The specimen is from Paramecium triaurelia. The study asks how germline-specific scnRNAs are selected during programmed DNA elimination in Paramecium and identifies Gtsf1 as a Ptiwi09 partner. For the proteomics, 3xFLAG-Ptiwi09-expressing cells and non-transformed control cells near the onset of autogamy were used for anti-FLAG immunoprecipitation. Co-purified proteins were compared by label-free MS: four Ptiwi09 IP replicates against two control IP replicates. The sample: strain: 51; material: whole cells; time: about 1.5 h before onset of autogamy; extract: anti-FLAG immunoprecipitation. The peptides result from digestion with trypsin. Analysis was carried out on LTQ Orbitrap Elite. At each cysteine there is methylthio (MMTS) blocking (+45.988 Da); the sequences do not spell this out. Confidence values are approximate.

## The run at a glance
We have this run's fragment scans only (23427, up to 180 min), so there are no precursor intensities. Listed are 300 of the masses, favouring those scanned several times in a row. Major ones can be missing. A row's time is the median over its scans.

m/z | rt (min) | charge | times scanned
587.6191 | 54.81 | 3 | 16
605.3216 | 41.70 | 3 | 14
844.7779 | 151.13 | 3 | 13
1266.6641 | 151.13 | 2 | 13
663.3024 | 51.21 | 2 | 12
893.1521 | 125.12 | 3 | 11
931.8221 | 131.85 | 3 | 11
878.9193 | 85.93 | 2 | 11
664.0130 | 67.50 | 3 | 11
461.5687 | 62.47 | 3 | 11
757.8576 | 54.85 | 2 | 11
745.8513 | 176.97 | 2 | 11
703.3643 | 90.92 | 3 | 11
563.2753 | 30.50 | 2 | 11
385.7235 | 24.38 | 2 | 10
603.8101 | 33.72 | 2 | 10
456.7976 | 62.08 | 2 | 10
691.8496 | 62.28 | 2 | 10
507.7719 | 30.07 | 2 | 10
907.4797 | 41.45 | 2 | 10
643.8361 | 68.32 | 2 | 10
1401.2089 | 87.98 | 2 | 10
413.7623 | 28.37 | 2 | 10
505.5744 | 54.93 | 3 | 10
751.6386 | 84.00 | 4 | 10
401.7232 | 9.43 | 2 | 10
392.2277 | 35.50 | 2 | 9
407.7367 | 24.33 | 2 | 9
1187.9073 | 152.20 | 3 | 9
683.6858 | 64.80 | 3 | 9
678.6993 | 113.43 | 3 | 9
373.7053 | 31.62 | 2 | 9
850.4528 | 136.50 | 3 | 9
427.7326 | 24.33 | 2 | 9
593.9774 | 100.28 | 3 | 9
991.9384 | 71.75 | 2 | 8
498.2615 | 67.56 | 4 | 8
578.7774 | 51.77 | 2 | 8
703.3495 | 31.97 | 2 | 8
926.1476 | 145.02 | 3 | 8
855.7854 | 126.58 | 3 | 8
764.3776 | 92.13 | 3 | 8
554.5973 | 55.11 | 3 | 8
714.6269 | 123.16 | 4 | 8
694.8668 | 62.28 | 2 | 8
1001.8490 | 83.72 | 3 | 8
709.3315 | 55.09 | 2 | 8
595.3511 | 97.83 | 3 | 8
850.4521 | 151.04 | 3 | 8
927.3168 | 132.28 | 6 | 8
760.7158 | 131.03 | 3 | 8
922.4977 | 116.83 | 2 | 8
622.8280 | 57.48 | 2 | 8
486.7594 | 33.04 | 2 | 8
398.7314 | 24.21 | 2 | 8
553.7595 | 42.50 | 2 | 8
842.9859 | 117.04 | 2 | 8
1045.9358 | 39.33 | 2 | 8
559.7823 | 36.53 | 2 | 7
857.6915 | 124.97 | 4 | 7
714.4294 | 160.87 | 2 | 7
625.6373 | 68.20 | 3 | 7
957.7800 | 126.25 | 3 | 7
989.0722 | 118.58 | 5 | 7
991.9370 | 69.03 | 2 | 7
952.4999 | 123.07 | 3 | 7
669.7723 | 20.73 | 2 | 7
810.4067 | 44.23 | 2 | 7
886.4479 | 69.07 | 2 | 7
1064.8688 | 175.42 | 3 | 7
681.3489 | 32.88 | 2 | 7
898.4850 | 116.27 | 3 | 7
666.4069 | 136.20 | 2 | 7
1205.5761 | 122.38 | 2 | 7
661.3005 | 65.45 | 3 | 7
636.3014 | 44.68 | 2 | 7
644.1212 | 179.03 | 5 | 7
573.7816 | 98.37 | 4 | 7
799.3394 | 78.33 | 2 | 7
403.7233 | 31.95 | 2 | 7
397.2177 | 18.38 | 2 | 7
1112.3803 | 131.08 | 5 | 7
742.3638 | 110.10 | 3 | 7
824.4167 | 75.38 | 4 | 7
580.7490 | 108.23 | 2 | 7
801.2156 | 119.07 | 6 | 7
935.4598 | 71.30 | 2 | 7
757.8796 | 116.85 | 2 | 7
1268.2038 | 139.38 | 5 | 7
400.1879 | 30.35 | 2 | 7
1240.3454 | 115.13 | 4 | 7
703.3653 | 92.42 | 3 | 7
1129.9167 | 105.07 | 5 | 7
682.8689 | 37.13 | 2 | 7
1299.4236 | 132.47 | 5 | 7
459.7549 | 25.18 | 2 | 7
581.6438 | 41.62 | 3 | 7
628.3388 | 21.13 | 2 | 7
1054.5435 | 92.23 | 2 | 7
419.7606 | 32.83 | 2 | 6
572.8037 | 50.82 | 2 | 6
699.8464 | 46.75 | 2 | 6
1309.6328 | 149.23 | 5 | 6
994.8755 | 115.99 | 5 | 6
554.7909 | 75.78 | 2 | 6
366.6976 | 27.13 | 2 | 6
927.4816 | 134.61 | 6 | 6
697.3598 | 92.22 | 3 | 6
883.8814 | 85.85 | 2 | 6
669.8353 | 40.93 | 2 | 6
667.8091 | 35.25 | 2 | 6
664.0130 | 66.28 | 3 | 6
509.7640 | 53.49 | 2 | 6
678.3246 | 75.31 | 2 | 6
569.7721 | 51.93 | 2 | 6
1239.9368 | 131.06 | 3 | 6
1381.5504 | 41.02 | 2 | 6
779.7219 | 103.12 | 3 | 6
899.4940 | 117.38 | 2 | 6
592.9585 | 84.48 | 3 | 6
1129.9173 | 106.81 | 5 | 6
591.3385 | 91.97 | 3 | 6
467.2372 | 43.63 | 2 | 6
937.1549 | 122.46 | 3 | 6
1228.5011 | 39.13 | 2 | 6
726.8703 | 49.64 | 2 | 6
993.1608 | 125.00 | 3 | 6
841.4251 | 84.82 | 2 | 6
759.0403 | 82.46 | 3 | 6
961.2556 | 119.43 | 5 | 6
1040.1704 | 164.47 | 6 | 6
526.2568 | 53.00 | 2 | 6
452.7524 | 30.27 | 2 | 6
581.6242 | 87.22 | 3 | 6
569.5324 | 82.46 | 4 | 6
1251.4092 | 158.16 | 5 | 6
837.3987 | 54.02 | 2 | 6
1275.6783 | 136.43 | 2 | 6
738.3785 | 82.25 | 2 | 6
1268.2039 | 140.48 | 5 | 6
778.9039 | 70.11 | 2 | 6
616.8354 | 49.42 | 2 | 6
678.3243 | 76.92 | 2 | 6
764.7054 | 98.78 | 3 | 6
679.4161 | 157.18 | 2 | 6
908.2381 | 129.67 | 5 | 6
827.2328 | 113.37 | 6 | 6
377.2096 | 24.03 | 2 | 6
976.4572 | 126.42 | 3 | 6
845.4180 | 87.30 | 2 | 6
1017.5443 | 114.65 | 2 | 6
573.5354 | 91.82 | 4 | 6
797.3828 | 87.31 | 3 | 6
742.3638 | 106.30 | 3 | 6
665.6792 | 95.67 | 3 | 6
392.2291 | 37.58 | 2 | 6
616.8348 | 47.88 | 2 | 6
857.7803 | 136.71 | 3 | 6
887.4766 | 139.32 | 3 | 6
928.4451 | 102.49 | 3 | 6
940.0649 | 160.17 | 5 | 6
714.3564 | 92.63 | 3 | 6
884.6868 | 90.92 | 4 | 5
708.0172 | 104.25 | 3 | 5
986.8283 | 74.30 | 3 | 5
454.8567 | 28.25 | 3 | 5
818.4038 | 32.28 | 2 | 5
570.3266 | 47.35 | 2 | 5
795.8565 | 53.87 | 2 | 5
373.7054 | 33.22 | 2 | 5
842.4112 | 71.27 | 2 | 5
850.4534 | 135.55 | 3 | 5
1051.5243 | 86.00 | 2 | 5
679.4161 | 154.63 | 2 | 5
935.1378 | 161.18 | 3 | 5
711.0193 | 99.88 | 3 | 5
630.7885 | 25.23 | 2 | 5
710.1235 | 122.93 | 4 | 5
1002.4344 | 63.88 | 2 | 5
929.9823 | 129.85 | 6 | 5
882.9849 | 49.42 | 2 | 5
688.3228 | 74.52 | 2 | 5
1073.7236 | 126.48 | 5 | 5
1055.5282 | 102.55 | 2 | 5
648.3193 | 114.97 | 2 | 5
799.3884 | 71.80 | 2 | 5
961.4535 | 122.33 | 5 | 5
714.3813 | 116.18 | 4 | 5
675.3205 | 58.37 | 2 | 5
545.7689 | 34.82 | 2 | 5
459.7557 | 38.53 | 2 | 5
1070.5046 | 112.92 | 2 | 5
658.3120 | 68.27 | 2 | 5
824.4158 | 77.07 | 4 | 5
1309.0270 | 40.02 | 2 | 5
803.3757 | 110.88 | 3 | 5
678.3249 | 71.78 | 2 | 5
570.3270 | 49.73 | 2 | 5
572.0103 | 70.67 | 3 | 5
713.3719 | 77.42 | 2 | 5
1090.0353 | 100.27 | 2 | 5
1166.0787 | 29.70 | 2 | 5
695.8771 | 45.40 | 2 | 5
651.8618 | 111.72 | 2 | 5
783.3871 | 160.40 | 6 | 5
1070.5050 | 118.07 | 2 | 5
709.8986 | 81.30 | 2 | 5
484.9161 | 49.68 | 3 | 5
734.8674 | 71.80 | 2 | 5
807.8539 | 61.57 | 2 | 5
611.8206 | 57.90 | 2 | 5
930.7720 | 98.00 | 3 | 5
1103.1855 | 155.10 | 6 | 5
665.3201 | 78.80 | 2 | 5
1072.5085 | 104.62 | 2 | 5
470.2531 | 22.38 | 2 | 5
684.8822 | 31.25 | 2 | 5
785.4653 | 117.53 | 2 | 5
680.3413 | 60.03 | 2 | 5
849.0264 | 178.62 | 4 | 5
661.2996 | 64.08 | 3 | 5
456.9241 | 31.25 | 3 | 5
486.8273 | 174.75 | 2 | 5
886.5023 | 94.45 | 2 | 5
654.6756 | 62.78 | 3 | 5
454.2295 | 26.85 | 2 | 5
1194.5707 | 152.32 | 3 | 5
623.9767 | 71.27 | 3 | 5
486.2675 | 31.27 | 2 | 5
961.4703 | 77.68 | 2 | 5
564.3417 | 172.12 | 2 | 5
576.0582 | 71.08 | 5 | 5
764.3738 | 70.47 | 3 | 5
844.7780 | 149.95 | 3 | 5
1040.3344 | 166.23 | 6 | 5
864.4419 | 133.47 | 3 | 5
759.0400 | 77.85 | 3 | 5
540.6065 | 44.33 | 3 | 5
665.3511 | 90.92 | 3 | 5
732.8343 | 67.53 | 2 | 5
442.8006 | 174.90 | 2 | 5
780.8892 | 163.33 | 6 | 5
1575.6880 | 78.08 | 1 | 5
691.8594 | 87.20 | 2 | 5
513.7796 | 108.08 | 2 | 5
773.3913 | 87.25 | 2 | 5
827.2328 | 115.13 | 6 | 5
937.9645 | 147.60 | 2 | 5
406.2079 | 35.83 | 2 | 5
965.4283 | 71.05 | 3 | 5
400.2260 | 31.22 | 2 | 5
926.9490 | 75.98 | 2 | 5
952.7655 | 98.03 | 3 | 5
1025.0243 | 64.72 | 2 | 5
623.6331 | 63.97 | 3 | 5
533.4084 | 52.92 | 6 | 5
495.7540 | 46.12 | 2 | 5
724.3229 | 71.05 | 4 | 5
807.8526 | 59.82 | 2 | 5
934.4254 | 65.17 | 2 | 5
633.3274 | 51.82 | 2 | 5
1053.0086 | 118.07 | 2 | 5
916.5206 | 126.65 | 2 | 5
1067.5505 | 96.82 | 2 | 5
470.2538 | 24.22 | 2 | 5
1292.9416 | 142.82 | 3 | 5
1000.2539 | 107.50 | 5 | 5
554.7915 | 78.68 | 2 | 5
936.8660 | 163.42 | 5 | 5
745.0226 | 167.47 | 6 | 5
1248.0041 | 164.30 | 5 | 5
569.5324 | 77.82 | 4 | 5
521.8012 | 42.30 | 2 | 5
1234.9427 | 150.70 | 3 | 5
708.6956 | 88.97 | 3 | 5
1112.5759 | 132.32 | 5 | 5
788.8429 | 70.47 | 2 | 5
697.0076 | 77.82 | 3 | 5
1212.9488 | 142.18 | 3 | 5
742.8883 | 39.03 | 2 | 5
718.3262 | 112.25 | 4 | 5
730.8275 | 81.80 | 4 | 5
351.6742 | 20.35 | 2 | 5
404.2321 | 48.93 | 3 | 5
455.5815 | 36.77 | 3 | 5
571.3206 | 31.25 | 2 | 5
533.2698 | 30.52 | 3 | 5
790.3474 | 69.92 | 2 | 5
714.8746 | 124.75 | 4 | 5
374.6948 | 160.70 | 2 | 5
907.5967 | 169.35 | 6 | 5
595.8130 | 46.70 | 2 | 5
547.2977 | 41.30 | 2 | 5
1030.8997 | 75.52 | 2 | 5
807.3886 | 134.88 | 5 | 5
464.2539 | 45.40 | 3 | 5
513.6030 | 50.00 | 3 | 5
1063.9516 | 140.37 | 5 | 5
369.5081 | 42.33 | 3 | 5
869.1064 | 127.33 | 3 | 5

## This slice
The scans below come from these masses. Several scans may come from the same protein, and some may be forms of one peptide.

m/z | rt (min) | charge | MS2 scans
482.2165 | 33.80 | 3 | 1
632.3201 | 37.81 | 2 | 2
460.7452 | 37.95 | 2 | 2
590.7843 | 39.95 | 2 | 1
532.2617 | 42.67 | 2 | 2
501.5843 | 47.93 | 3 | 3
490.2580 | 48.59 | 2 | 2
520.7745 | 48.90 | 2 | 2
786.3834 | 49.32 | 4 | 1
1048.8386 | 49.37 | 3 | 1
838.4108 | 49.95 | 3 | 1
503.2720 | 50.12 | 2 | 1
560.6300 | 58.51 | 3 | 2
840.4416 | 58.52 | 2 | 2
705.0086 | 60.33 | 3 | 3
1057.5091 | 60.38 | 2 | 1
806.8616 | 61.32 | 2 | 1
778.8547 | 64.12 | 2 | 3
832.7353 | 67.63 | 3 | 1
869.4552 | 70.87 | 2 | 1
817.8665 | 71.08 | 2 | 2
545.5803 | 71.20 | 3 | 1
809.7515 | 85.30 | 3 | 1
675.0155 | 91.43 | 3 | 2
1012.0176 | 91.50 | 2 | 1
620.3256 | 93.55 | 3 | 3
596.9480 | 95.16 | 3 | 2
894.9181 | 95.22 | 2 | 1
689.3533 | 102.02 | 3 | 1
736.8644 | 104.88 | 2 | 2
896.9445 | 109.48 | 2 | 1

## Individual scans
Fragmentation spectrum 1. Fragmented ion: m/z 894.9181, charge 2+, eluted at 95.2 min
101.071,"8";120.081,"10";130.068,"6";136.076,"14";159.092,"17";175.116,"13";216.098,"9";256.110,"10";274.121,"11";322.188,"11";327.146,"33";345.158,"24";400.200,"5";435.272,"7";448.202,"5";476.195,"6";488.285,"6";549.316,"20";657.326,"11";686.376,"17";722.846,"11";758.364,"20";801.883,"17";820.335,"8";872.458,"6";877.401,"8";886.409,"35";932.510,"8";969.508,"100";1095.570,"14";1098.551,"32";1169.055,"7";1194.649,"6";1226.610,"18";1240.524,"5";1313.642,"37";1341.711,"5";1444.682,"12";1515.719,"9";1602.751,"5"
Assignment: WSAMSQEPWHNIFR [near certain, 99%]
From: Uncharacterized protein (POCTA_138.1.T0090058, A0A8S1SCR8, Paramecium octaurelia)
Peak annotations:
mz,ion
322.188,y2
435.272,y3
549.316,y4
686.376,y5
872.458,y6
969.508,y7
1098.551,y8
1226.610,y9
1313.642,y10
657.326,y10^2
1444.682,y11
722.846,y11^2
1515.719,y12
758.364,y12^2
1602.751,y13
801.883,y13^2
274.121,b2
345.158,b3
476.195,b4
820.335,b7
1240.524,b10
256.110,b2-18
327.146,b3-18
448.202,a4
886.409,p-17^2
216.098,internal SQ
101.071,imm Q
120.081,imm F
159.092,imm W

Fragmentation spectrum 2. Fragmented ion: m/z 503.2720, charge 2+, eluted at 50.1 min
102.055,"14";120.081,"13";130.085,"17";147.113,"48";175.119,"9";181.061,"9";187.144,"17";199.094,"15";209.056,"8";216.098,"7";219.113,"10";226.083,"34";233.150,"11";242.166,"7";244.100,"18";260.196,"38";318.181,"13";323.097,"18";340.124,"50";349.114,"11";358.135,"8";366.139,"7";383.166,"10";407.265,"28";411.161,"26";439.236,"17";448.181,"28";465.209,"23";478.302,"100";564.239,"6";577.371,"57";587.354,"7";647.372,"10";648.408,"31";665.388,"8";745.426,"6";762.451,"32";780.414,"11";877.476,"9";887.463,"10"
Assignment: ENNAVAFIK [near certain, 99%]
From: Uncharacterized protein (POCTA_138.1.T0090058, A0A8S1SCR8, Paramecium octaurelia)
Peak annotations:
mz,ion
147.113,y1
260.196,y2
407.265,y3
478.302,y4
577.371,y5
648.408,y6
762.451,y7
358.135,b3
130.085,y1-17
745.426,y7-17
226.083,b2-18
340.124,b3-18
411.161,b4-18
102.055,a1
216.098,a2
219.113,internal AF
318.181,internal VAF
120.081,imm F

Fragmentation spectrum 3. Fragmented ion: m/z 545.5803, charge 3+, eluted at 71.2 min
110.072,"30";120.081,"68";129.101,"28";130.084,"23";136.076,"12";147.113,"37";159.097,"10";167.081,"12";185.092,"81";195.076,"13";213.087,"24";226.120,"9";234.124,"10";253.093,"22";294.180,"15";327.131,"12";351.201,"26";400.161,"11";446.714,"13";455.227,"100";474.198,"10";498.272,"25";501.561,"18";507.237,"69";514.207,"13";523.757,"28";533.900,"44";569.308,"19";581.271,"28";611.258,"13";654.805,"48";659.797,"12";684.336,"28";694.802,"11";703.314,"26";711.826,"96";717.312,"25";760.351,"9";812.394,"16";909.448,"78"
Assignment: DPNFDHPQDAFGFK [near certain, 99%]
From: Uncharacterized protein (POCTA_138.1.T0090058, A0A8S1SCR8, Paramecium octaurelia)
Peak annotations:
mz,ion
147.113,y1
294.180,y2
351.201,y3
498.272,y4
569.308,y5
684.336,y6
812.394,y7
909.448,y8
455.227,y8^2
523.757,y9^2
581.271,y10^2
654.805,y11^2
711.826,y12^2
760.351,y13^2
507.237,y13^3
213.087,b2
327.131,b3
474.198,b4
129.101,y1-18
130.084,y1-17
446.714,y8-17^2
703.314,y12-17^2
195.076,b2-18
185.092,a2
226.120,internal PQ
253.093,internal DH
400.161,internal FDH
514.207,internal NFDH
611.258,internal PNFDH
110.072,imm H
120.081,imm F

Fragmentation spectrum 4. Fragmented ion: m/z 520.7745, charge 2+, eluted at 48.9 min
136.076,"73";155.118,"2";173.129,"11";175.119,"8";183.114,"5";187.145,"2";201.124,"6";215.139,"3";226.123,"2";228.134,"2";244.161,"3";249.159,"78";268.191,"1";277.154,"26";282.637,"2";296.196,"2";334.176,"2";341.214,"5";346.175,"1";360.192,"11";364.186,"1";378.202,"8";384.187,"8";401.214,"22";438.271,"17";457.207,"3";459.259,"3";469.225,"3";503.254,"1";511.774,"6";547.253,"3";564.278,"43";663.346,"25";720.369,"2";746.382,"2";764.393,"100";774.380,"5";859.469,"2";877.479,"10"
Assignment: YLTVYPER [near certain, 99%]
From: Uncharacterized protein (POCTA_138.1.T0090058, A0A8S1SCR8, Paramecium octaurelia)
Peak annotations:
mz,ion
175.119,y1
401.214,y3
564.278,y4
663.346,y5
764.393,y6
877.479,y7
277.154,b2
378.202,b3
384.187,y3-17
547.253,y4-17
746.382,y6-18
859.469,y7-18
360.192,b3-18
459.259,b4-18
249.159,a2
511.774,p-18^2
173.129,internal TV-28
183.114,internal TV-18
187.145,internal LT-28
201.124,internal TV
215.139,internal LT
346.175,internal TVY-18
364.186,internal TVY
136.076,imm Y

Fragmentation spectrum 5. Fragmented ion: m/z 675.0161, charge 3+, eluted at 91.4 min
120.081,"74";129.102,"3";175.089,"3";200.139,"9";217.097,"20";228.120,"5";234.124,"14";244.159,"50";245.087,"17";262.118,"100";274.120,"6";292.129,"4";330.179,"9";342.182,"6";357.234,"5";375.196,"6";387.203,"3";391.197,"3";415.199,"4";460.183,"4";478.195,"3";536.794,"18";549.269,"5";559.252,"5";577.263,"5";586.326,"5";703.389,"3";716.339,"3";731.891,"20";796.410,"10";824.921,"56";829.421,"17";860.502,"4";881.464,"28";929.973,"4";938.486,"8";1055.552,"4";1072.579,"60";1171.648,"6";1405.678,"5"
Assignment: FNIGEGSFVPDKNFNLPK [near certain, 99%]
From: Uncharacterized protein (POCTA_138.1.T0090058, A0A8S1SCR8, Paramecium octaurelia)
Peak annotations:
mz,ion
860.502,y7
1072.579,y9
536.794,y9^2
1171.648,y10
586.326,y10^2
731.891,y13^2
796.410,y14^2
824.921,y15^2
881.464,y16^2
938.486,y17^2
262.118,b2
1405.678,b13
129.102,y1-18
1055.552,y9-17
415.199,b4-17
234.124,a2
274.120,internal GSF-18
292.129,internal GSF
391.197,internal GSFV
716.339,internal PDKNFN
120.081,imm F

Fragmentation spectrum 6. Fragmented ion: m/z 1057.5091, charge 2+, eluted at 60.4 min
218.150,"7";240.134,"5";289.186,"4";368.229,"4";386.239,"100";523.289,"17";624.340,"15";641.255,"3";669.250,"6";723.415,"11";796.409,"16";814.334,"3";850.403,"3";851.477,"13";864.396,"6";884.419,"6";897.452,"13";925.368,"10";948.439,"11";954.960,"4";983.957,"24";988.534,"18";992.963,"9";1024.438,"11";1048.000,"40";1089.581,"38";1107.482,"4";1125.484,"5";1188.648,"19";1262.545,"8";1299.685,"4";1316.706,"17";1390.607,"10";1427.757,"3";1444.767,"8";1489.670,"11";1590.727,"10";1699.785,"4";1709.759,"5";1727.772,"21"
Assignment: FGDSDFQQVTHQVTHPAAK as its M+1 isotope [near certain, 99%]
From: Uncharacterized protein (POCTA_138.1.T0090058, A0A8S1SCR8, Paramecium octaurelia)
Peak annotations:
mz,ion
218.150,y2
289.186,y3
386.239,y4
624.340,y6
723.415,y7
851.477,y8
988.534,y9
1089.581,y10
1188.648,y11
1316.706,y12
1444.767,y13
897.452,y16^2
954.960,y17^2
669.250,b6
925.368,b8
1024.438,b9
1125.484,b10
1262.545,b11
1390.607,b12
1489.670,b13
1590.727,b14
1727.772,b15
864.396,b15^2
948.439,b17^2
983.957,b18^2
368.229,y4-18
1299.685,y12-17
1107.482,b10-18
1709.759,b15-18
641.255,a6
1699.785,a15
1048.000,p-18^2
240.134,internal PAA

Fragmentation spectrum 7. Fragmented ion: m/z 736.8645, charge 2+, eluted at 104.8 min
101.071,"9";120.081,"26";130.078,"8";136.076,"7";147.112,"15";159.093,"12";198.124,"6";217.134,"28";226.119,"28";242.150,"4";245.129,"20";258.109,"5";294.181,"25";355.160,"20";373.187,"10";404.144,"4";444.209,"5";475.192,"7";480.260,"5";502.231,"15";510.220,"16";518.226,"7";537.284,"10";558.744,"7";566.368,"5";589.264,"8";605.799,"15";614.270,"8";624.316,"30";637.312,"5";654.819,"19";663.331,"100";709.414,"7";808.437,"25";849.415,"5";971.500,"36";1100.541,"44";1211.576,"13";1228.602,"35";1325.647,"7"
Assignment: FPQEYAISGWFK [near certain, 99%]
From: Uncharacterized protein (POCTA_138.1.T0090058, A0A8S1SCR8, Paramecium octaurelia)
Peak annotations:
mz,ion
147.112,y1
294.181,y2
480.260,y3
537.284,y4
624.316,y5
808.437,y7
971.500,y8
1100.541,y9
1228.602,y10
1325.647,y11
663.331,y11^2
245.129,b2
373.187,b3
502.231,b4
849.415,b7
1211.576,y10-17
605.799,y10-18^2
654.819,y11-17^2
217.134,a2
198.124,internal PQ-28
226.119,internal PQ
258.109,internal QE
355.160,internal PQE
518.226,internal PQEY
589.264,internal PQEYA
101.071,imm Q
120.081,imm F
136.076,imm Y
159.093,imm W

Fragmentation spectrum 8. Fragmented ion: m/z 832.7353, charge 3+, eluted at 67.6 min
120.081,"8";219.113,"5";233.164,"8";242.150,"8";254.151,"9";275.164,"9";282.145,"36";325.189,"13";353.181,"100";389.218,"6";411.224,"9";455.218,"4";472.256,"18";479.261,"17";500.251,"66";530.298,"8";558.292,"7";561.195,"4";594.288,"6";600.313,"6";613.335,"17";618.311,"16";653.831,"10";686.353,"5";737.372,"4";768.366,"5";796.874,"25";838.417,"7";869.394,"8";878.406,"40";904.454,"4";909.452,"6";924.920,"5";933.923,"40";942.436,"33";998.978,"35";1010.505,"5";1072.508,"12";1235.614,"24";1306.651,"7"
Assignment: (-17.03)-QAVAFIQYGNDAPQTATHSTQHK [near certain, 99%]
From: Uncharacterized protein (POCTA_138.1.T0090058, A0A8S1SCR8, Paramecium octaurelia)
Peak annotations:
mz,ion
600.313,y5
737.372,y6
838.417,y7
909.452,y8
1010.505,y9
1235.614,y11
618.311,y11^2
1306.651,y12
653.831,y12^2
768.366,y14^2
796.874,y15^2
878.406,y16^2
942.436,y17^2
998.978,y18^2
1072.508,y19^2
282.145,b3
353.181,b4
500.251,b5
613.335,b6
904.454,b8
869.394,y16-18^2
933.923,y17-17^2
254.151,a3
325.189,a4
472.256,a5
219.113,internal AF
242.150,internal IQ
389.218,internal FIQ
120.081,imm F

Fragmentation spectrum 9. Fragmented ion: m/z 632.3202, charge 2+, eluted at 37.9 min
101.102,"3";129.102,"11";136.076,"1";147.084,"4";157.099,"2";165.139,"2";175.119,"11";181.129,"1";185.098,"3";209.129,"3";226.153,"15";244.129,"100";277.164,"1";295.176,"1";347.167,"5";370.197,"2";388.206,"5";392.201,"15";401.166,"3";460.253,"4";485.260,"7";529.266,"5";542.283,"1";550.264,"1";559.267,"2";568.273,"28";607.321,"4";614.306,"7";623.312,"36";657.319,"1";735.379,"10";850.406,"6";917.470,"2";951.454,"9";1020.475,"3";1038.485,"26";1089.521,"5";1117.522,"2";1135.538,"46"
Assignment: none found

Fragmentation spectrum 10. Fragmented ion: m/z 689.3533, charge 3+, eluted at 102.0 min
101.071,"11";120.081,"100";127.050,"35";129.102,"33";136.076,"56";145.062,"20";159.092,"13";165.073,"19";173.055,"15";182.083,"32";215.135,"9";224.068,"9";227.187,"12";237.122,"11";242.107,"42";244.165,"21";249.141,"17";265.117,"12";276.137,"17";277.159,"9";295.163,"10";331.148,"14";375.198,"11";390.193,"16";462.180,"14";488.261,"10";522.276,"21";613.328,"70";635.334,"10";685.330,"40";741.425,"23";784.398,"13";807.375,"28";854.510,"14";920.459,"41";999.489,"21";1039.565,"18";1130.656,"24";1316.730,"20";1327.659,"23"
Assignment: RYPAFN(+0.98)GLFTNVYFNNK [very likely, 90%]
From: Uncharacterized protein (POCTA_138.1.T0090058, A0A8S1SCR8, Paramecium octaurelia)
Peak annotations:
mz,ion
375.198,y3
685.330,y5
784.398,y6
999.489,y8
488.261,b4
635.334,b5
807.375,b7
920.459,b8
129.102,y1-18
120.081,imm F
136.076,imm Y

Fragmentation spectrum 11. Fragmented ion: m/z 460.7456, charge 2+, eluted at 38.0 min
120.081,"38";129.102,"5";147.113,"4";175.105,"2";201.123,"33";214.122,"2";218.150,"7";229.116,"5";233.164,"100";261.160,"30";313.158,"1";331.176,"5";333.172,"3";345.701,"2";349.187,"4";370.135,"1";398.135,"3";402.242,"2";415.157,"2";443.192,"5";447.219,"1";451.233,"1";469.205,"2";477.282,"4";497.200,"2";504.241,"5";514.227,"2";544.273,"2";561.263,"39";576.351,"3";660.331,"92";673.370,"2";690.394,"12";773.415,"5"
Assignment: FIVGGNDAK [near certain, 99%]
From: Uncharacterized protein (POCTA_138.1.T0090058, A0A8S1SCR8, Paramecium octaurelia)
Peak annotations:
mz,ion
147.113,y1
218.150,y2
447.219,y4
504.241,y5
561.263,y6
660.331,y7
773.415,y8
261.160,b2
129.102,y1-18
201.123,y2-17
233.164,a2
120.081,imm F

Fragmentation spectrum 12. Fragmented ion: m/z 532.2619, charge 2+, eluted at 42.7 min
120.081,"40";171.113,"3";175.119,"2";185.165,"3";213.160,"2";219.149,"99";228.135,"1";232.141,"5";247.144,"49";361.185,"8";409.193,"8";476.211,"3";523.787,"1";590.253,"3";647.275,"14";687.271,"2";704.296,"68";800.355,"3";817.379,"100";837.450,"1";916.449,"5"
Assignment: FVLGGNDEGR [near certain, 99%]
From: Uncharacterized protein (POCTA_138.1.T0090058, A0A8S1SCR8, Paramecium octaurelia)
Peak annotations:
mz,ion
175.119,y1
232.141,y2
361.185,y3
476.211,y4
590.253,y5
647.275,y6
704.296,y7
817.379,y8
409.193,y8^2
916.449,y9
247.144,b2
687.271,y7-17
800.355,y8-17
219.149,a2
171.113,internal LG
185.165,internal VL-28
213.160,internal VL
228.135,internal LGG
120.081,imm F

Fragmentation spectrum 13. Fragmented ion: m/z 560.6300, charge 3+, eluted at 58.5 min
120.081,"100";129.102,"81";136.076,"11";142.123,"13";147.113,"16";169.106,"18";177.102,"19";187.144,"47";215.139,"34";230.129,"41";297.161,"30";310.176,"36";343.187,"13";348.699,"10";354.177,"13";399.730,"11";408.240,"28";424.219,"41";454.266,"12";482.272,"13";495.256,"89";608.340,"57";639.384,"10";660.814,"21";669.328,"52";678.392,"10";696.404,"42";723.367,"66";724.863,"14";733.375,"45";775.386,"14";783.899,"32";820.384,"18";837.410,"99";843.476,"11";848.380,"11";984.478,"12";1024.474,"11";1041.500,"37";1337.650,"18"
Assignment: LTKPAQGFNDLANYK [near certain, 99%]
From: Uncharacterized protein (POCTA_138.1.T0090058, A0A8S1SCR8, Paramecium octaurelia)
Peak annotations:
mz,ion
147.113,y1
310.176,y2
424.219,y3
495.256,y4
608.340,y5
723.367,y6
837.410,y7
984.478,y8
1041.500,y9
1337.650,y12
669.328,y12^2
733.375,y13^2
783.899,y14^2
215.139,b2
639.384,b6
696.404,b7
843.476,b8
129.102,y1-18
820.384,y7-17
1024.474,y9-17
660.814,y12-17^2
724.863,y13-17^2
775.386,y14-17^2
678.392,b7-18
187.144,a2
354.177,internal PAQG
120.081,imm F
136.076,imm Y

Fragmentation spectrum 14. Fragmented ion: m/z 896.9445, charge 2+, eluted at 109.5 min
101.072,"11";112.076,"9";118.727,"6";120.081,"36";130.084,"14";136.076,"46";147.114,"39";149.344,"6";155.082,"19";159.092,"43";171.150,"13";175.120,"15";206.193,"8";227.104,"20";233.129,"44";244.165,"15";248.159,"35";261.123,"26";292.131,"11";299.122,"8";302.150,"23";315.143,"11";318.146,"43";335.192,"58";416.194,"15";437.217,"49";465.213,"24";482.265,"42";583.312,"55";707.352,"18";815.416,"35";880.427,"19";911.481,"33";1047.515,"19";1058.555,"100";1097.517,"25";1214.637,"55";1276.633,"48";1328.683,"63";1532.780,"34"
Assignment: YPGFNGVFSQITFSTK [very likely, 90%]
From: Uncharacterized protein (POCTA_138.1.T0090058, A0A8S1SCR8, Paramecium octaurelia)
Peak annotations:
mz,ion
147.114,y1
248.159,y2
335.192,y3
482.265,y4
583.312,y5
911.481,y8
1058.555,y9
1214.637,y11
1328.683,y12
1532.780,y14
815.416,y15^2
261.123,b2
318.146,b3
465.213,b4
1097.517,b10
130.084,y1-17
233.129,a2
437.217,a4
155.082,internal PG
302.150,internal PGF
416.194,internal PGFN
101.072,imm Q
120.081,imm F
136.076,imm Y

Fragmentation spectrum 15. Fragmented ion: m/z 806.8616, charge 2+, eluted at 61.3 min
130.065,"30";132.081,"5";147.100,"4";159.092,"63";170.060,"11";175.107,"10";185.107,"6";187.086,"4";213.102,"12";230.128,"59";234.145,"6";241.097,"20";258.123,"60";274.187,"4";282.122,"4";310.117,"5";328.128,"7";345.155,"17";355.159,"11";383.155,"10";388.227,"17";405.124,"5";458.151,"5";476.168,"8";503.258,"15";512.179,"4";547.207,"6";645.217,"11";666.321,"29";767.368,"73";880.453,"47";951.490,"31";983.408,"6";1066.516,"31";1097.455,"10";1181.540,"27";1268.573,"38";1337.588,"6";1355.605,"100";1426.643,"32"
Assignment: WASSDDALTYDNVR [very likely, 90%]
From: Uncharacterized protein (POCTA_138.1.T0090058, A0A8S1SCR8, Paramecium octaurelia)
Peak annotations:
mz,ion
274.187,y2
388.227,y3
503.258,y4
666.321,y5
767.368,y6
880.453,y7
951.490,y8
1066.516,y9
1181.540,y10
1268.573,y11
1355.605,y12
1426.643,y13
258.123,b2
345.155,b3
1337.588,y12-18
230.128,a2
405.124,internal SSDD
159.092,imm W

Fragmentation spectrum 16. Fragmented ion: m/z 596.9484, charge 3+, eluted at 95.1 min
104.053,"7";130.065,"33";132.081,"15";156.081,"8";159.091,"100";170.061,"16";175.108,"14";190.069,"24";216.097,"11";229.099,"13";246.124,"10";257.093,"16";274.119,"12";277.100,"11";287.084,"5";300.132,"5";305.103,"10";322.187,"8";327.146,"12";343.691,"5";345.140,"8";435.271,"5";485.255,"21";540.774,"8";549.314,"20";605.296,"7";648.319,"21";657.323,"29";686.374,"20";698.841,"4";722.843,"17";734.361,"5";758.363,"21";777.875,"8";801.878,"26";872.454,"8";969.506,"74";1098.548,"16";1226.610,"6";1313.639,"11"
Same neutral mass as scan 1, in a different charge state and at about the same time. Shared peaks include that scan's y7, y8, y9, y10, y10^2, y11^2, y12^2 and y13^2.
Assignment: WSAMSQEPWHNIFR [near certain, 99%]
From: Uncharacterized protein (POCTA_138.1.T0090058, A0A8S1SCR8, Paramecium octaurelia)
Peak annotations:
mz,ion
322.187,y2
435.271,y3
549.314,y4
686.374,y5
343.691,y5^2
872.454,y6
969.506,y7
485.255,y7^2
1098.548,y8
1226.610,y9
1313.639,y10
657.323,y10^2
722.843,y11^2
758.363,y12^2
801.878,y13^2
274.119,b2
540.774,y8-18^2
605.296,y9-17^2
648.319,y10-18^2
327.146,b3-18
246.124,a2
216.097,internal SQ
345.140,internal SQE
104.053,imm M
159.091,imm W

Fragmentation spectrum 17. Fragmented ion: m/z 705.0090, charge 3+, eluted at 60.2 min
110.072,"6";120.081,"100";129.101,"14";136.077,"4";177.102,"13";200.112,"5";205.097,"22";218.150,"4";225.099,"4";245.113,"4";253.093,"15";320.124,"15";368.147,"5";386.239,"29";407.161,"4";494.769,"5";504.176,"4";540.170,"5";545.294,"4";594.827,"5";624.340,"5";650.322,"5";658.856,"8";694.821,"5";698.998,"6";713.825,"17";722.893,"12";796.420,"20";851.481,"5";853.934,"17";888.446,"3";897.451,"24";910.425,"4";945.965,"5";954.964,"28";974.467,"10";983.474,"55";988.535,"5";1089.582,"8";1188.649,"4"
Assignment: FGDSDFQQVTHQVTHPAAK [near certain, 99%]
From: Uncharacterized protein (POCTA_138.1.T0090058, A0A8S1SCR8, Paramecium octaurelia)
Peak annotations:
mz,ion
218.150,y2
386.239,y4
624.340,y6
851.481,y8
988.535,y9
494.769,y9^2
1089.582,y10
545.294,y10^2
1188.649,y11
594.827,y11^2
658.856,y12^2
722.893,y13^2
796.420,y14^2
853.934,y15^2
897.451,y16^2
954.964,y17^2
983.474,y18^2
205.097,b2
320.124,b3
129.101,y1-18
888.446,y16-18^2
945.965,y17-18^2
974.467,y18-18^2
504.176,b5-18
177.102,a2
698.998,p-18^3
110.072,imm H
120.081,imm F

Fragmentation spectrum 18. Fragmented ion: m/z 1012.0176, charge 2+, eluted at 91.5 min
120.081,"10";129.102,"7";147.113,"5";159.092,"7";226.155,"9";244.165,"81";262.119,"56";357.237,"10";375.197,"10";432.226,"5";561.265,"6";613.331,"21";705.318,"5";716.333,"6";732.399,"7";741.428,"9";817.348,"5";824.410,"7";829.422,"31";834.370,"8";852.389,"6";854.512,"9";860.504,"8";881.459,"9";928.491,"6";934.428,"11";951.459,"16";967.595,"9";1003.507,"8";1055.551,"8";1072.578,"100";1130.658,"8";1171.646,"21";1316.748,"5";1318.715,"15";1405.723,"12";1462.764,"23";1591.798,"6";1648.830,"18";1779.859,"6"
Same neutral mass as scan 5, in a different charge state and at about the same time. Recurring here: scan 5's b2, y7, y9, y10 and y16^2.
Assignment: FNIGEGSFVPDKNFNLPK [near certain, 99%]
From: Uncharacterized protein (POCTA_138.1.T0090058, A0A8S1SCR8, Paramecium octaurelia)
Peak annotations:
mz,ion
147.113,y1
244.165,y2
732.399,y6
860.504,y7
1072.578,y9
1171.646,y10
1318.715,y11
1462.764,y13
1591.798,y14
1648.830,y15
881.459,y16^2
262.119,b2
375.197,b3
432.226,b4
561.265,b5
705.318,b7
852.389,b8
951.459,b9
1779.859,b16
129.102,y1-18
226.155,y2-18
1055.551,y9-17
834.370,b8-18
934.428,b9-17
1003.507,p-17^2
716.333,internal PDKNFN
120.081,imm F

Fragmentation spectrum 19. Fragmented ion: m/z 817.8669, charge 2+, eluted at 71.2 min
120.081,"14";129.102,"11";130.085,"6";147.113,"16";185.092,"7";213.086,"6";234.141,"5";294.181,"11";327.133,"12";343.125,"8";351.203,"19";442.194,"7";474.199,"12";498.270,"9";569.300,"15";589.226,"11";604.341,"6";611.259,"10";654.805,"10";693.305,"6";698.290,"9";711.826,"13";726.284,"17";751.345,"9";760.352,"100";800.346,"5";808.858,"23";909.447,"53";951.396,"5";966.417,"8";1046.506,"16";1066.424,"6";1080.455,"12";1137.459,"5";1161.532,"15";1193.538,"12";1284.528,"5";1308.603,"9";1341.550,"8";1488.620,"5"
Same neutral mass as scan 3, in a different charge state and at about the same time. Shared peaks include scan 3's y1, y2, y3, y4, y8, y11^2, y12^2 and y13^2.
Assignment: DPNFDHPQDAFGFK [near certain, 99%]
From: Uncharacterized protein (POCTA_138.1.T0090058, A0A8S1SCR8, Paramecium octaurelia)
Peak annotations:
mz,ion
147.113,y1
294.181,y2
351.203,y3
498.270,y4
909.447,y8
1046.506,y9
1161.532,y10
1308.603,y11
654.805,y11^2
711.826,y12^2
760.352,y13^2
213.086,b2
327.133,b3
474.199,b4
589.226,b5
726.284,b6
951.396,b8
1066.424,b9
1137.459,b10
1284.528,b11
1341.550,b12
1488.620,b13
129.102,y1-18
130.085,y1-17
751.345,y13-18^2
185.092,a2
698.290,a6
808.858,p-18^2
611.259,internal PNFDH
120.081,imm F

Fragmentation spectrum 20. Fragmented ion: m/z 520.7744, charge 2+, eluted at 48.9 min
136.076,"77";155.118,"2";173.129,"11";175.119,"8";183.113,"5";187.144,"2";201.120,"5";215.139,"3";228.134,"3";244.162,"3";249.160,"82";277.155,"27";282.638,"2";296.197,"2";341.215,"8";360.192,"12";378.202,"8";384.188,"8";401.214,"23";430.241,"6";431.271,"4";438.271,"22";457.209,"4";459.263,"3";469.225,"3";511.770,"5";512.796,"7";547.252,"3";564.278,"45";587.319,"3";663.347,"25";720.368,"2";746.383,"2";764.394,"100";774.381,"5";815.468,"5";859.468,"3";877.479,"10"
The same precursor as scan 4 and at about the same time. Recurring here: scan 4's b2, b3, y1, y3, y4, y5, y6 and y7.
Assignment: YLTVYPER [near certain, 99%]
From: Uncharacterized protein (POCTA_138.1.T0090058, A0A8S1SCR8, Paramecium octaurelia)
Peak annotations:
mz,ion
175.119,y1
401.214,y3
564.278,y4
663.347,y5
764.394,y6
877.479,y7
277.155,b2
378.202,b3
384.188,y3-17
547.252,y4-17
746.383,y6-18
859.468,y7-18
430.241,y7-18^2
360.192,b3-18
459.263,b4-18
249.160,a2
511.770,p-18^2
187.144,internal LT-28
215.139,internal LT
136.076,imm Y

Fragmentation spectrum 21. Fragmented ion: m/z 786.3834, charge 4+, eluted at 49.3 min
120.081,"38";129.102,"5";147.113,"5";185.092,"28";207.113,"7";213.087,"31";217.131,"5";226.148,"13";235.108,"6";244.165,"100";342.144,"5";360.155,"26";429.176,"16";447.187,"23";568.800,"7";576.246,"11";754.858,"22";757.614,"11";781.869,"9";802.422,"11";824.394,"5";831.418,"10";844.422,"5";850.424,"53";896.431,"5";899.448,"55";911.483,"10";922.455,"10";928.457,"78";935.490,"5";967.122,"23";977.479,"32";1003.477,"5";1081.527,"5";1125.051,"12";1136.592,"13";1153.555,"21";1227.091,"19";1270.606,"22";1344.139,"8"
Assignment: DPFSFGSGVDTYHKDQPKPQPETKPDPK [very likely, 90%]
From: Uncharacterized protein (POCTA_138.1.T0090058, A0A8S1SCR8, Paramecium octaurelia)
Peak annotations:
mz,ion
147.113,y1
244.165,y2
911.483,y8
1136.592,y10
568.800,y10^2
935.490,y16^2
831.418,y22^3
850.424,y23^3
899.448,y24^3
928.457,y25^3
977.479,y26^3
213.087,b2
360.155,b3
447.187,b4
1344.139,b24^2
896.431,b24^3
967.122,b26^3
129.102,y1-18
342.144,b3-18
429.176,b4-18
576.246,b5-18
185.092,a2
207.113,internal FS-28
235.108,internal FS
120.081,imm F

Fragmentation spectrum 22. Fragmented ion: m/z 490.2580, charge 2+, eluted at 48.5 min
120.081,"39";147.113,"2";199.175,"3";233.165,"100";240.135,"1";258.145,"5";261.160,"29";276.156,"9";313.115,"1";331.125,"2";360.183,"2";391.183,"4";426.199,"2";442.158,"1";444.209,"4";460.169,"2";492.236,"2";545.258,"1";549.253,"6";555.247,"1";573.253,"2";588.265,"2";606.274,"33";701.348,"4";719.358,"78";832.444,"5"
Assignment: FILGGTDEK [near certain, 99%]
From: Uncharacterized protein (POCTA_138.1.T0090058, A0A8S1SCR8, Paramecium octaurelia)
Peak annotations:
mz,ion
147.113,y1
276.156,y2
391.183,y3
492.236,y4
549.253,y5
606.274,y6
719.358,y7
360.183,y7^2
832.444,y8
261.160,b2
258.145,y2-18
588.265,y6-18
701.348,y7-18
233.165,a2
331.125,internal GGTD
120.081,imm F

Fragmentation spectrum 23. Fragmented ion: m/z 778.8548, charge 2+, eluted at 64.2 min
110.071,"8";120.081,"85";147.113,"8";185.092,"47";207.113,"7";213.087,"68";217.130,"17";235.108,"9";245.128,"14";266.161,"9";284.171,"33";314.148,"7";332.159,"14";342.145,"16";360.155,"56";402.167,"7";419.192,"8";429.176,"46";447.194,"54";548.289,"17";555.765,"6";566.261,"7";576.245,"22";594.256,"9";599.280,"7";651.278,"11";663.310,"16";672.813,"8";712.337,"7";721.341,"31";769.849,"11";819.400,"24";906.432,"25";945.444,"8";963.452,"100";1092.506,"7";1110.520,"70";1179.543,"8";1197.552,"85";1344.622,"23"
Compared with scan 21, this peptide measures about 1585.81 Da lighter. The peaks in common include scan 21's b2, b3 and y1.
Assignment: DPFSFGSGVDTYHK [near certain, 99%]
From: Uncharacterized protein (POCTA_138.1.T0090058, A0A8S1SCR8, Paramecium octaurelia)
Peak annotations:
mz,ion
147.113,y1
284.171,y2
548.289,y4
663.310,y5
819.400,y7
906.432,y8
963.452,y9
1110.520,y10
555.765,y10^2
1197.552,y11
599.280,y11^2
1344.622,y12
672.813,y12^2
721.341,y13^2
213.087,b2
360.155,b3
594.256,b5
651.278,b6
266.161,y2-18
945.444,y9-18
1092.506,y10-18
1179.543,y11-18
712.337,y13-18^2
342.145,b3-18
429.176,b4-18
576.245,b5-18
185.092,a2
332.159,a3
566.261,a5
769.849,p-18^2
207.113,internal FS-28
235.108,internal FS
245.128,internal PF
110.071,imm H
120.081,imm F

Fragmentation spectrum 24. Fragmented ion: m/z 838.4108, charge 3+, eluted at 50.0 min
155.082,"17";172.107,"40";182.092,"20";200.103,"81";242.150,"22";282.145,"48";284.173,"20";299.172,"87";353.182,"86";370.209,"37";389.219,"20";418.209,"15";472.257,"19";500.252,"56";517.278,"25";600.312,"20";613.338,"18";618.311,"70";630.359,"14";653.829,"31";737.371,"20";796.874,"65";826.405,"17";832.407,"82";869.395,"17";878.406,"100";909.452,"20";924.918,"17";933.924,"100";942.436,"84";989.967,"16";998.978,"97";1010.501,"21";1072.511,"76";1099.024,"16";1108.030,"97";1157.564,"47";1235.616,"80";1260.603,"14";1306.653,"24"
Compared with scan 8, this peptide measures about 17.03 Da heavier. Recurring here: that scan's y11^2, y12, y12^2, y15^2, y16^2, y17^2, y18^2 and y19^2. Moved by the same mass: that scan's b3 to 299.172, b4 to 370.209, b5 to 517.278, b6 to 630.359.
Assignment: QAVAFIQYGNDAPQTATHSTQHK [near certain, 99%]
From: Uncharacterized protein (POCTA_138.1.T0090058, A0A8S1SCR8, Paramecium octaurelia)
Peak annotations:
mz,ion
284.173,y2
600.312,y5
737.371,y6
909.452,y8
1010.501,y9
1235.616,y11
618.311,y11^2
1306.653,y12
653.829,y12^2
796.874,y15^2
878.406,y16^2
942.436,y17^2
998.978,y18^2
1072.511,y19^2
1108.030,y20^2
1157.564,y21^2
200.103,b2
299.172,b3
370.209,b4
517.278,b5
630.359,b6
869.395,y16-18^2
933.924,y17-17^2
989.967,y18-18^2
1099.024,y20-18^2
182.092,b2-18
282.145,b3-17
353.182,b4-17
500.252,b5-17
613.338,b6-17
1260.603,b12-18
172.107,a2
832.407,p-18^3
242.150,internal IQ
389.219,internal FIQ

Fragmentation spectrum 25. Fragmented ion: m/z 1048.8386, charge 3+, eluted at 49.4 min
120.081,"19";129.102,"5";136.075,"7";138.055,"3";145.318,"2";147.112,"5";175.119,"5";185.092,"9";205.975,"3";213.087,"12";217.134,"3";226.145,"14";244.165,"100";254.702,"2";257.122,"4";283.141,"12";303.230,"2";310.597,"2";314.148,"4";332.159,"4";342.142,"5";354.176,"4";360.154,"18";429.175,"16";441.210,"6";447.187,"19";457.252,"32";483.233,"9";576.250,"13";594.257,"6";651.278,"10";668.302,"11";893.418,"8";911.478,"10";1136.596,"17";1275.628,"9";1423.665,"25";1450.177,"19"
Assignment: DPFSFGSGVDTYHKDQ(+0.98)PKPQPETKPDPK as its M+1 isotope [likely, 80%] or DPFSFGSGVDTYHKDQPKPQPETKPDPK as its M+2 isotope [long shot, 10%]
A deamidated peptide is hard to tell from a heavier isotope of the unmodified one.
From: Uncharacterized protein (POCTA_138.1.T0090058, A0A8S1SCR8, Paramecium octaurelia)
Peak annotations (first sequence):
mz,ion
147.112,y1
244.165,y2
911.478,y8
1136.596,y10
1275.628,y23^2
213.087,b2
360.154,b3
447.187,b4
594.257,b5
651.278,b6
129.102,y1-18
342.142,b3-18
429.175,b4-18
576.250,b5-18
185.092,a2
332.159,a3
120.081,imm F
136.075,imm Y

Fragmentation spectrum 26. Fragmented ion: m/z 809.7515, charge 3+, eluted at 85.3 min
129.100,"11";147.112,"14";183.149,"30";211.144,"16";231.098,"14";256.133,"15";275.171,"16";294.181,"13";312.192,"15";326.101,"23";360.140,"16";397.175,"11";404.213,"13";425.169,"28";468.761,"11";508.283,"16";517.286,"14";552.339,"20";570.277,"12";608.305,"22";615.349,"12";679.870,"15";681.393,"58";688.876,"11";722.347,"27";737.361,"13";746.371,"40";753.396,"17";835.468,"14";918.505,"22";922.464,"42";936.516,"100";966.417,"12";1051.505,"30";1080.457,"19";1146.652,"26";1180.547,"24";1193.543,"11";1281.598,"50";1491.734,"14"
Assignment: KPAAAIEPGTPITEELSNGFEQK [near certain, 99%]
From: Uncharacterized protein (POCTA_138.1.T0090058, A0A8S1SCR8, Paramecium octaurelia)
Peak annotations:
mz,ion
147.112,y1
275.171,y2
404.213,y3
608.305,y5
722.347,y6
922.464,y8
1051.505,y9
1180.547,y10
1281.598,y11
1491.734,y13
746.371,y13^2
681.393,b7
835.468,b9
936.516,b10
468.761,b10^2
517.286,b11^2
1146.652,b12
688.876,b14^2
753.396,b15^2
737.361,y13-18^2
918.505,b10-18
508.283,b11-18^2
615.349,b13-18^2
679.870,b14-18^2
183.149,internal PI-28
211.144,internal PI
231.098,internal TE
294.181,internal TPI-18
312.192,internal TPI
360.140,internal TEE
570.277,internal PITEE

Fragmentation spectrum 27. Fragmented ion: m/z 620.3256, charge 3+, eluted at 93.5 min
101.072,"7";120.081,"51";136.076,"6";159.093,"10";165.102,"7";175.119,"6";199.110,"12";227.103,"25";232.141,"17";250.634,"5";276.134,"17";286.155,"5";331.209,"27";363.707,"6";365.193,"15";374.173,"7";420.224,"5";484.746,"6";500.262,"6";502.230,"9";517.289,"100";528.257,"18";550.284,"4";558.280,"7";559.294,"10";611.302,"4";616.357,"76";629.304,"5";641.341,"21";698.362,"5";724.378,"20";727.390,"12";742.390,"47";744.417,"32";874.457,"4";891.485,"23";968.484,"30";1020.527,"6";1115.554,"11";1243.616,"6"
Assignment: INHYLTPEFQVWVGR [near certain, 99%]
From: Uncharacterized protein (POCTA_138.1.T0090058, A0A8S1SCR8, Paramecium octaurelia)
Peak annotations:
mz,ion
175.119,y1
232.141,y2
331.209,y3
517.289,y4
616.357,y5
744.417,y6
891.485,y7
1020.527,y8
559.294,y9^2
365.193,b3
528.257,b4
641.341,b5
742.390,b6
420.224,b7^2
968.484,b8
484.746,b8^2
1115.554,b9
558.280,b9^2
1243.616,b10
500.262,y4-17
250.634,y4-17^2
727.390,y6-17
874.457,y7-17
550.284,y9-18^2
724.378,b6-18
227.103,internal PE
276.134,internal FQ
286.155,internal VW
374.173,internal PEF
502.230,internal PEFQ
101.072,imm Q
120.081,imm F
136.076,imm Y
159.093,imm W

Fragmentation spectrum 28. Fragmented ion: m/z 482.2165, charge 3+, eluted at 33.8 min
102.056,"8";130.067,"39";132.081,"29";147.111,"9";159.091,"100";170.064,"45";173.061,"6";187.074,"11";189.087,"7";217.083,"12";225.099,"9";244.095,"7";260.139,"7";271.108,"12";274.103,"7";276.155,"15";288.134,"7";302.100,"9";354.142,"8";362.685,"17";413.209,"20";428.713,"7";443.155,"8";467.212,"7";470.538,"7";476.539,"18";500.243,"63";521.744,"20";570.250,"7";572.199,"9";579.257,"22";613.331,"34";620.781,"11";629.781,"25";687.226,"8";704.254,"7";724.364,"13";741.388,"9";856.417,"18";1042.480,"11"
Assignment: WTDGEDQLSHEK [near certain, 99%]
From: Uncharacterized protein (POCTA_138.1.T0090058, A0A8S1SCR8, Paramecium octaurelia)
Peak annotations:
mz,ion
147.111,y1
276.155,y2
500.243,y4
613.331,y5
741.388,y6
856.417,y7
428.713,y7^2
1042.480,y9
521.744,y9^2
579.257,y10^2
629.781,y11^2
288.134,b2
704.254,b6
130.067,y2-17^2
724.364,y6-17
362.685,y6-17^2
570.250,y10-18^2
620.781,y11-18^2
260.139,a2
476.539,p-17^3
189.087,internal TD-28
217.083,internal TD
225.099,internal SH
244.095,internal DQ
274.103,internal TDG
302.100,internal DGE
354.142,internal SHE
102.056,imm E
159.091,imm W

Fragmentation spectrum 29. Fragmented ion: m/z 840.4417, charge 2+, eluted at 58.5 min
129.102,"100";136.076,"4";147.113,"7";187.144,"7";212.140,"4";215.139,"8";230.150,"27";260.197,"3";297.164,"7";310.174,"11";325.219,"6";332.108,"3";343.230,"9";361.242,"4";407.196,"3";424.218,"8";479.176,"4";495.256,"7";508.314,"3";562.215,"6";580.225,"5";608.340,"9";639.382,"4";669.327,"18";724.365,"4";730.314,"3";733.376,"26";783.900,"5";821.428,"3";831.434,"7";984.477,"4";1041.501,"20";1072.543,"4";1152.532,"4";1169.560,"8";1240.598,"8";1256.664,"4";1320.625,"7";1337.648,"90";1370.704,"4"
The same neutral mass as scan 13, in a different charge state and at about the same time. Shared peaks include scan 13's y4, y5, y8, y9, y12, y12^2, y13^2 and y14^2.
Assignment: LTKPAQGFNDLANYK [near certain, 99%]
From: Uncharacterized protein (POCTA_138.1.T0090058, A0A8S1SCR8, Paramecium octaurelia)
Peak annotations:
mz,ion
147.113,y1
310.174,y2
424.218,y3
495.256,y4
608.340,y5
984.477,y8
1041.501,y9
1169.560,y10
1240.598,y11
1337.648,y12
669.327,y12^2
733.376,y13^2
783.900,y14^2
215.139,b2
343.230,b3
639.382,b6
1072.543,b10
1256.664,b12
1370.704,b13
129.102,y1-18
407.196,y3-17
1152.532,y10-17
1320.625,y12-17
724.365,y13-18^2
325.219,b3-18
187.144,a2
831.434,p-18^2
212.140,internal TK-18
230.150,internal TK
136.076,imm Y

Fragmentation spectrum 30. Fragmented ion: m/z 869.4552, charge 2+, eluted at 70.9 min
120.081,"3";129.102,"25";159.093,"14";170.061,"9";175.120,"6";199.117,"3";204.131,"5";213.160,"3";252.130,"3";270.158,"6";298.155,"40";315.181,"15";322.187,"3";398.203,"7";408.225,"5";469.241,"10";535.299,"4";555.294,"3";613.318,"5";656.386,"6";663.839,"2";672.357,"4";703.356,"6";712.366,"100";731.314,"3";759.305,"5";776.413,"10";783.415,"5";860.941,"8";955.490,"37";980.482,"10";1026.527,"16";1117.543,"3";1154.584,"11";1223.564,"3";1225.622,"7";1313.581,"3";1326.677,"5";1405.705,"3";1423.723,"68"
Assignment: WKPTAQAPWHNVFR [near certain, 99%]
From: Uncharacterized protein (POCTA_138.1.T0090058, A0A8S1SCR8, Paramecium octaurelia)
Peak annotations:
mz,ion
175.120,y1
322.187,y2
535.299,y4
672.357,y5
955.490,y7
1026.527,y8
1154.584,y9
1225.622,y10
613.318,y10^2
1326.677,y11
663.839,y11^2
1423.723,y12
776.413,y13^2
315.181,b2
783.415,b7
1405.705,y12-18
703.356,y12-18^2
298.155,b2-17
860.941,p-17^2
398.203,internal PTAQ
469.241,internal PTAQA
120.081,imm F
159.093,imm W

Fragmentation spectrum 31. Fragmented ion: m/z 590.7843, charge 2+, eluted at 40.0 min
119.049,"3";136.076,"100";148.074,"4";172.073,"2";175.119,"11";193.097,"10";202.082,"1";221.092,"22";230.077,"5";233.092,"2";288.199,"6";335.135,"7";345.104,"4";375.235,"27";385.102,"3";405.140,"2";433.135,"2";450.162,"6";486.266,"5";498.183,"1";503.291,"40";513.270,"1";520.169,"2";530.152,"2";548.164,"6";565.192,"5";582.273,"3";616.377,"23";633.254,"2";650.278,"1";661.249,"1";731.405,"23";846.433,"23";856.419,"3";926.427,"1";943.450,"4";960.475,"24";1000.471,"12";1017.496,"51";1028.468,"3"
Assignment: YGNDDIQSIR [near certain, 99%]
From: Uncharacterized protein (POCTA_138.1.T0090058, A0A8S1SCR8, Paramecium octaurelia)
Peak annotations:
mz,ion
175.119,y1
375.235,y3
503.291,y4
616.377,y5
731.405,y6
846.433,y7
960.475,y8
1017.496,y9
221.092,b2
335.135,b3
450.162,b4
565.192,b5
486.266,y4-17
943.450,y8-17
1000.471,y9-17
433.135,b4-17
548.164,b5-17
661.249,b6-17
193.097,a2
582.273,p-17^2
172.073,internal GN
202.082,internal ND-28
230.077,internal ND
345.104,internal NDD
136.076,imm Y

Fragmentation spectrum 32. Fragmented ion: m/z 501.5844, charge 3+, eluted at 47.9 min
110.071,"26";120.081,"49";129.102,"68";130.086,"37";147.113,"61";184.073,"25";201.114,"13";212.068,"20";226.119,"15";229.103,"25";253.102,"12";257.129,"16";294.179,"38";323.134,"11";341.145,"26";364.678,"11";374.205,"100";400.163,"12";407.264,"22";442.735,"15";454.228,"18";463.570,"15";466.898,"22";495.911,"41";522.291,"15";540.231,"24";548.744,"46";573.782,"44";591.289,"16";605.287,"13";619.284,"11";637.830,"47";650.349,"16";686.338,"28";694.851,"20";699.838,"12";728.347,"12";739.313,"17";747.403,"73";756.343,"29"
Assignment: NNKFDHPQDIFK [near certain, 99%]
From: Uncharacterized protein (POCTA_138.1.T0090058, A0A8S1SCR8, Paramecium octaurelia)
Peak annotations:
mz,ion
147.113,y1
294.179,y2
407.264,y3
522.291,y4
650.349,y5
747.403,y6
374.205,y6^2
442.735,y7^2
573.782,y9^2
637.830,y10^2
694.851,y11^2
463.570,y11^3
619.284,b5
756.343,b6
548.744,b9^2
605.287,b10^2
129.102,y1-18
130.086,y1-17
686.338,y11-17^2
212.068,b2-17
739.313,b6-17
540.231,b9-17^2
591.289,a5
728.347,a6
495.911,p-17^3
226.119,internal PQ
341.145,internal PQD
400.163,internal FDH
454.228,internal PQDI
110.071,imm H
120.081,imm F

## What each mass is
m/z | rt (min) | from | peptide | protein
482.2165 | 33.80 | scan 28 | WTDGEDQLSHEK | Uncharacterized protein (A0A8S1SCR8)
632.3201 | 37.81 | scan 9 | unassigned | -
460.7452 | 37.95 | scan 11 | FIVGGNDAK | Uncharacterized protein (A0A8S1SCR8)
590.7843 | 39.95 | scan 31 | YGNDDIQSIR | Uncharacterized protein (A0A8S1SCR8)
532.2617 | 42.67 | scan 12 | FVLGGNDEGR | Uncharacterized protein (A0A8S1SCR8)
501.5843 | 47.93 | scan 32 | NNKFDHPQDIFK | Uncharacterized protein (A0A8S1SCR8)
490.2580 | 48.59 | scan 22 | FILGGTDEK | Uncharacterized protein (A0A8S1SCR8)
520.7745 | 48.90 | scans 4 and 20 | YLTVYPER | Uncharacterized protein (A0A8S1SCR8)
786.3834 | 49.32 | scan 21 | DPFSFGSGVDTYHKDQPKPQPETKPDPK | Uncharacterized protein (A0A8S1SCR8)
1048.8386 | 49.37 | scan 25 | DPFSFGSGVDTYHKDQ(+0.98)PKPQPETKPDPK as its M+1 isotope (uncertain) | Uncharacterized protein (A0A8S1SCR8)
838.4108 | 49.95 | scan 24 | QAVAFIQYGNDAPQTATHSTQHK | Uncharacterized protein (A0A8S1SCR8)
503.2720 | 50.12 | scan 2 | ENNAVAFIK | Uncharacterized protein (A0A8S1SCR8)
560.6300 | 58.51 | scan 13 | LTKPAQGFNDLANYK | Uncharacterized protein (A0A8S1SCR8)
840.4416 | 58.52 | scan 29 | LTKPAQGFNDLANYK | Uncharacterized protein (A0A8S1SCR8)
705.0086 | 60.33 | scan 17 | FGDSDFQQVTHQVTHPAAK | Uncharacterized protein (A0A8S1SCR8)
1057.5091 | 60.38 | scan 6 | FGDSDFQQVTHQVTHPAAK as its M+1 isotope | Uncharacterized protein (A0A8S1SCR8)
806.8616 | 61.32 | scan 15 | WASSDDALTYDNVR | Uncharacterized protein (A0A8S1SCR8)
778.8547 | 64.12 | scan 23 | DPFSFGSGVDTYHK | Uncharacterized protein (A0A8S1SCR8)
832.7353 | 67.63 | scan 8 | (-17.03)-QAVAFIQYGNDAPQTATHSTQHK | Uncharacterized protein (A0A8S1SCR8)
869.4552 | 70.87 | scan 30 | WKPTAQAPWHNVFR | Uncharacterized protein (A0A8S1SCR8)
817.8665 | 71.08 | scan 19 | DPNFDHPQDAFGFK | Uncharacterized protein (A0A8S1SCR8)
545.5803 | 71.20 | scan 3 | DPNFDHPQDAFGFK | Uncharacterized protein (A0A8S1SCR8)
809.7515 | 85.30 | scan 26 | KPAAAIEPGTPITEELSNGFEQK | Uncharacterized protein (A0A8S1SCR8)
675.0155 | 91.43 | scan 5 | FNIGEGSFVPDKNFNLPK | Uncharacterized protein (A0A8S1SCR8)
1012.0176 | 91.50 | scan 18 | FNIGEGSFVPDKNFNLPK | Uncharacterized protein (A0A8S1SCR8)
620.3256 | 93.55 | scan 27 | INHYLTPEFQVWVGR | Uncharacterized protein (A0A8S1SCR8)
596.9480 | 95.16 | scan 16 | WSAMSQEPWHNIFR | Uncharacterized protein (A0A8S1SCR8)
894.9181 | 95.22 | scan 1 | WSAMSQEPWHNIFR | Uncharacterized protein (A0A8S1SCR8)
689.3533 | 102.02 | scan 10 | RYPAFN(+0.98)GLFTNVYFNNK | Uncharacterized protein (A0A8S1SCR8)
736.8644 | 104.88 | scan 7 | FPQEYAISGWFK | Uncharacterized protein (A0A8S1SCR8)
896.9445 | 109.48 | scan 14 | YPGFNGVFSQITFSTK | Uncharacterized protein (A0A8S1SCR8)

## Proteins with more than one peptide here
- Scans 1, 2, 3, 4, 5, 6, 7, 8, 10, 11, 12, 13, 14, 15, 16, 17, 18, 19, 20, 21, 22, 23, 24, 25, 26, 27, 28, 29, 30, 31 and 32: 23 peptides of Uncharacterized protein (POCTA_138.1.T0090058, A0A8S1SCR8, Paramecium octaurelia). These scans cover residues 2124-2151, 2155-2180, 2249-2262, 2384-2429, 2463-2470, 2551-2573, 2660-2671, 2765-2778, 2817-2830, 2839-2861, 2981-2990, 3003-3028, 3046-3060, 3191-3202, 3429-3437, 3522-3535, 3628-3642 and 3668-3679 of its 7602 residues.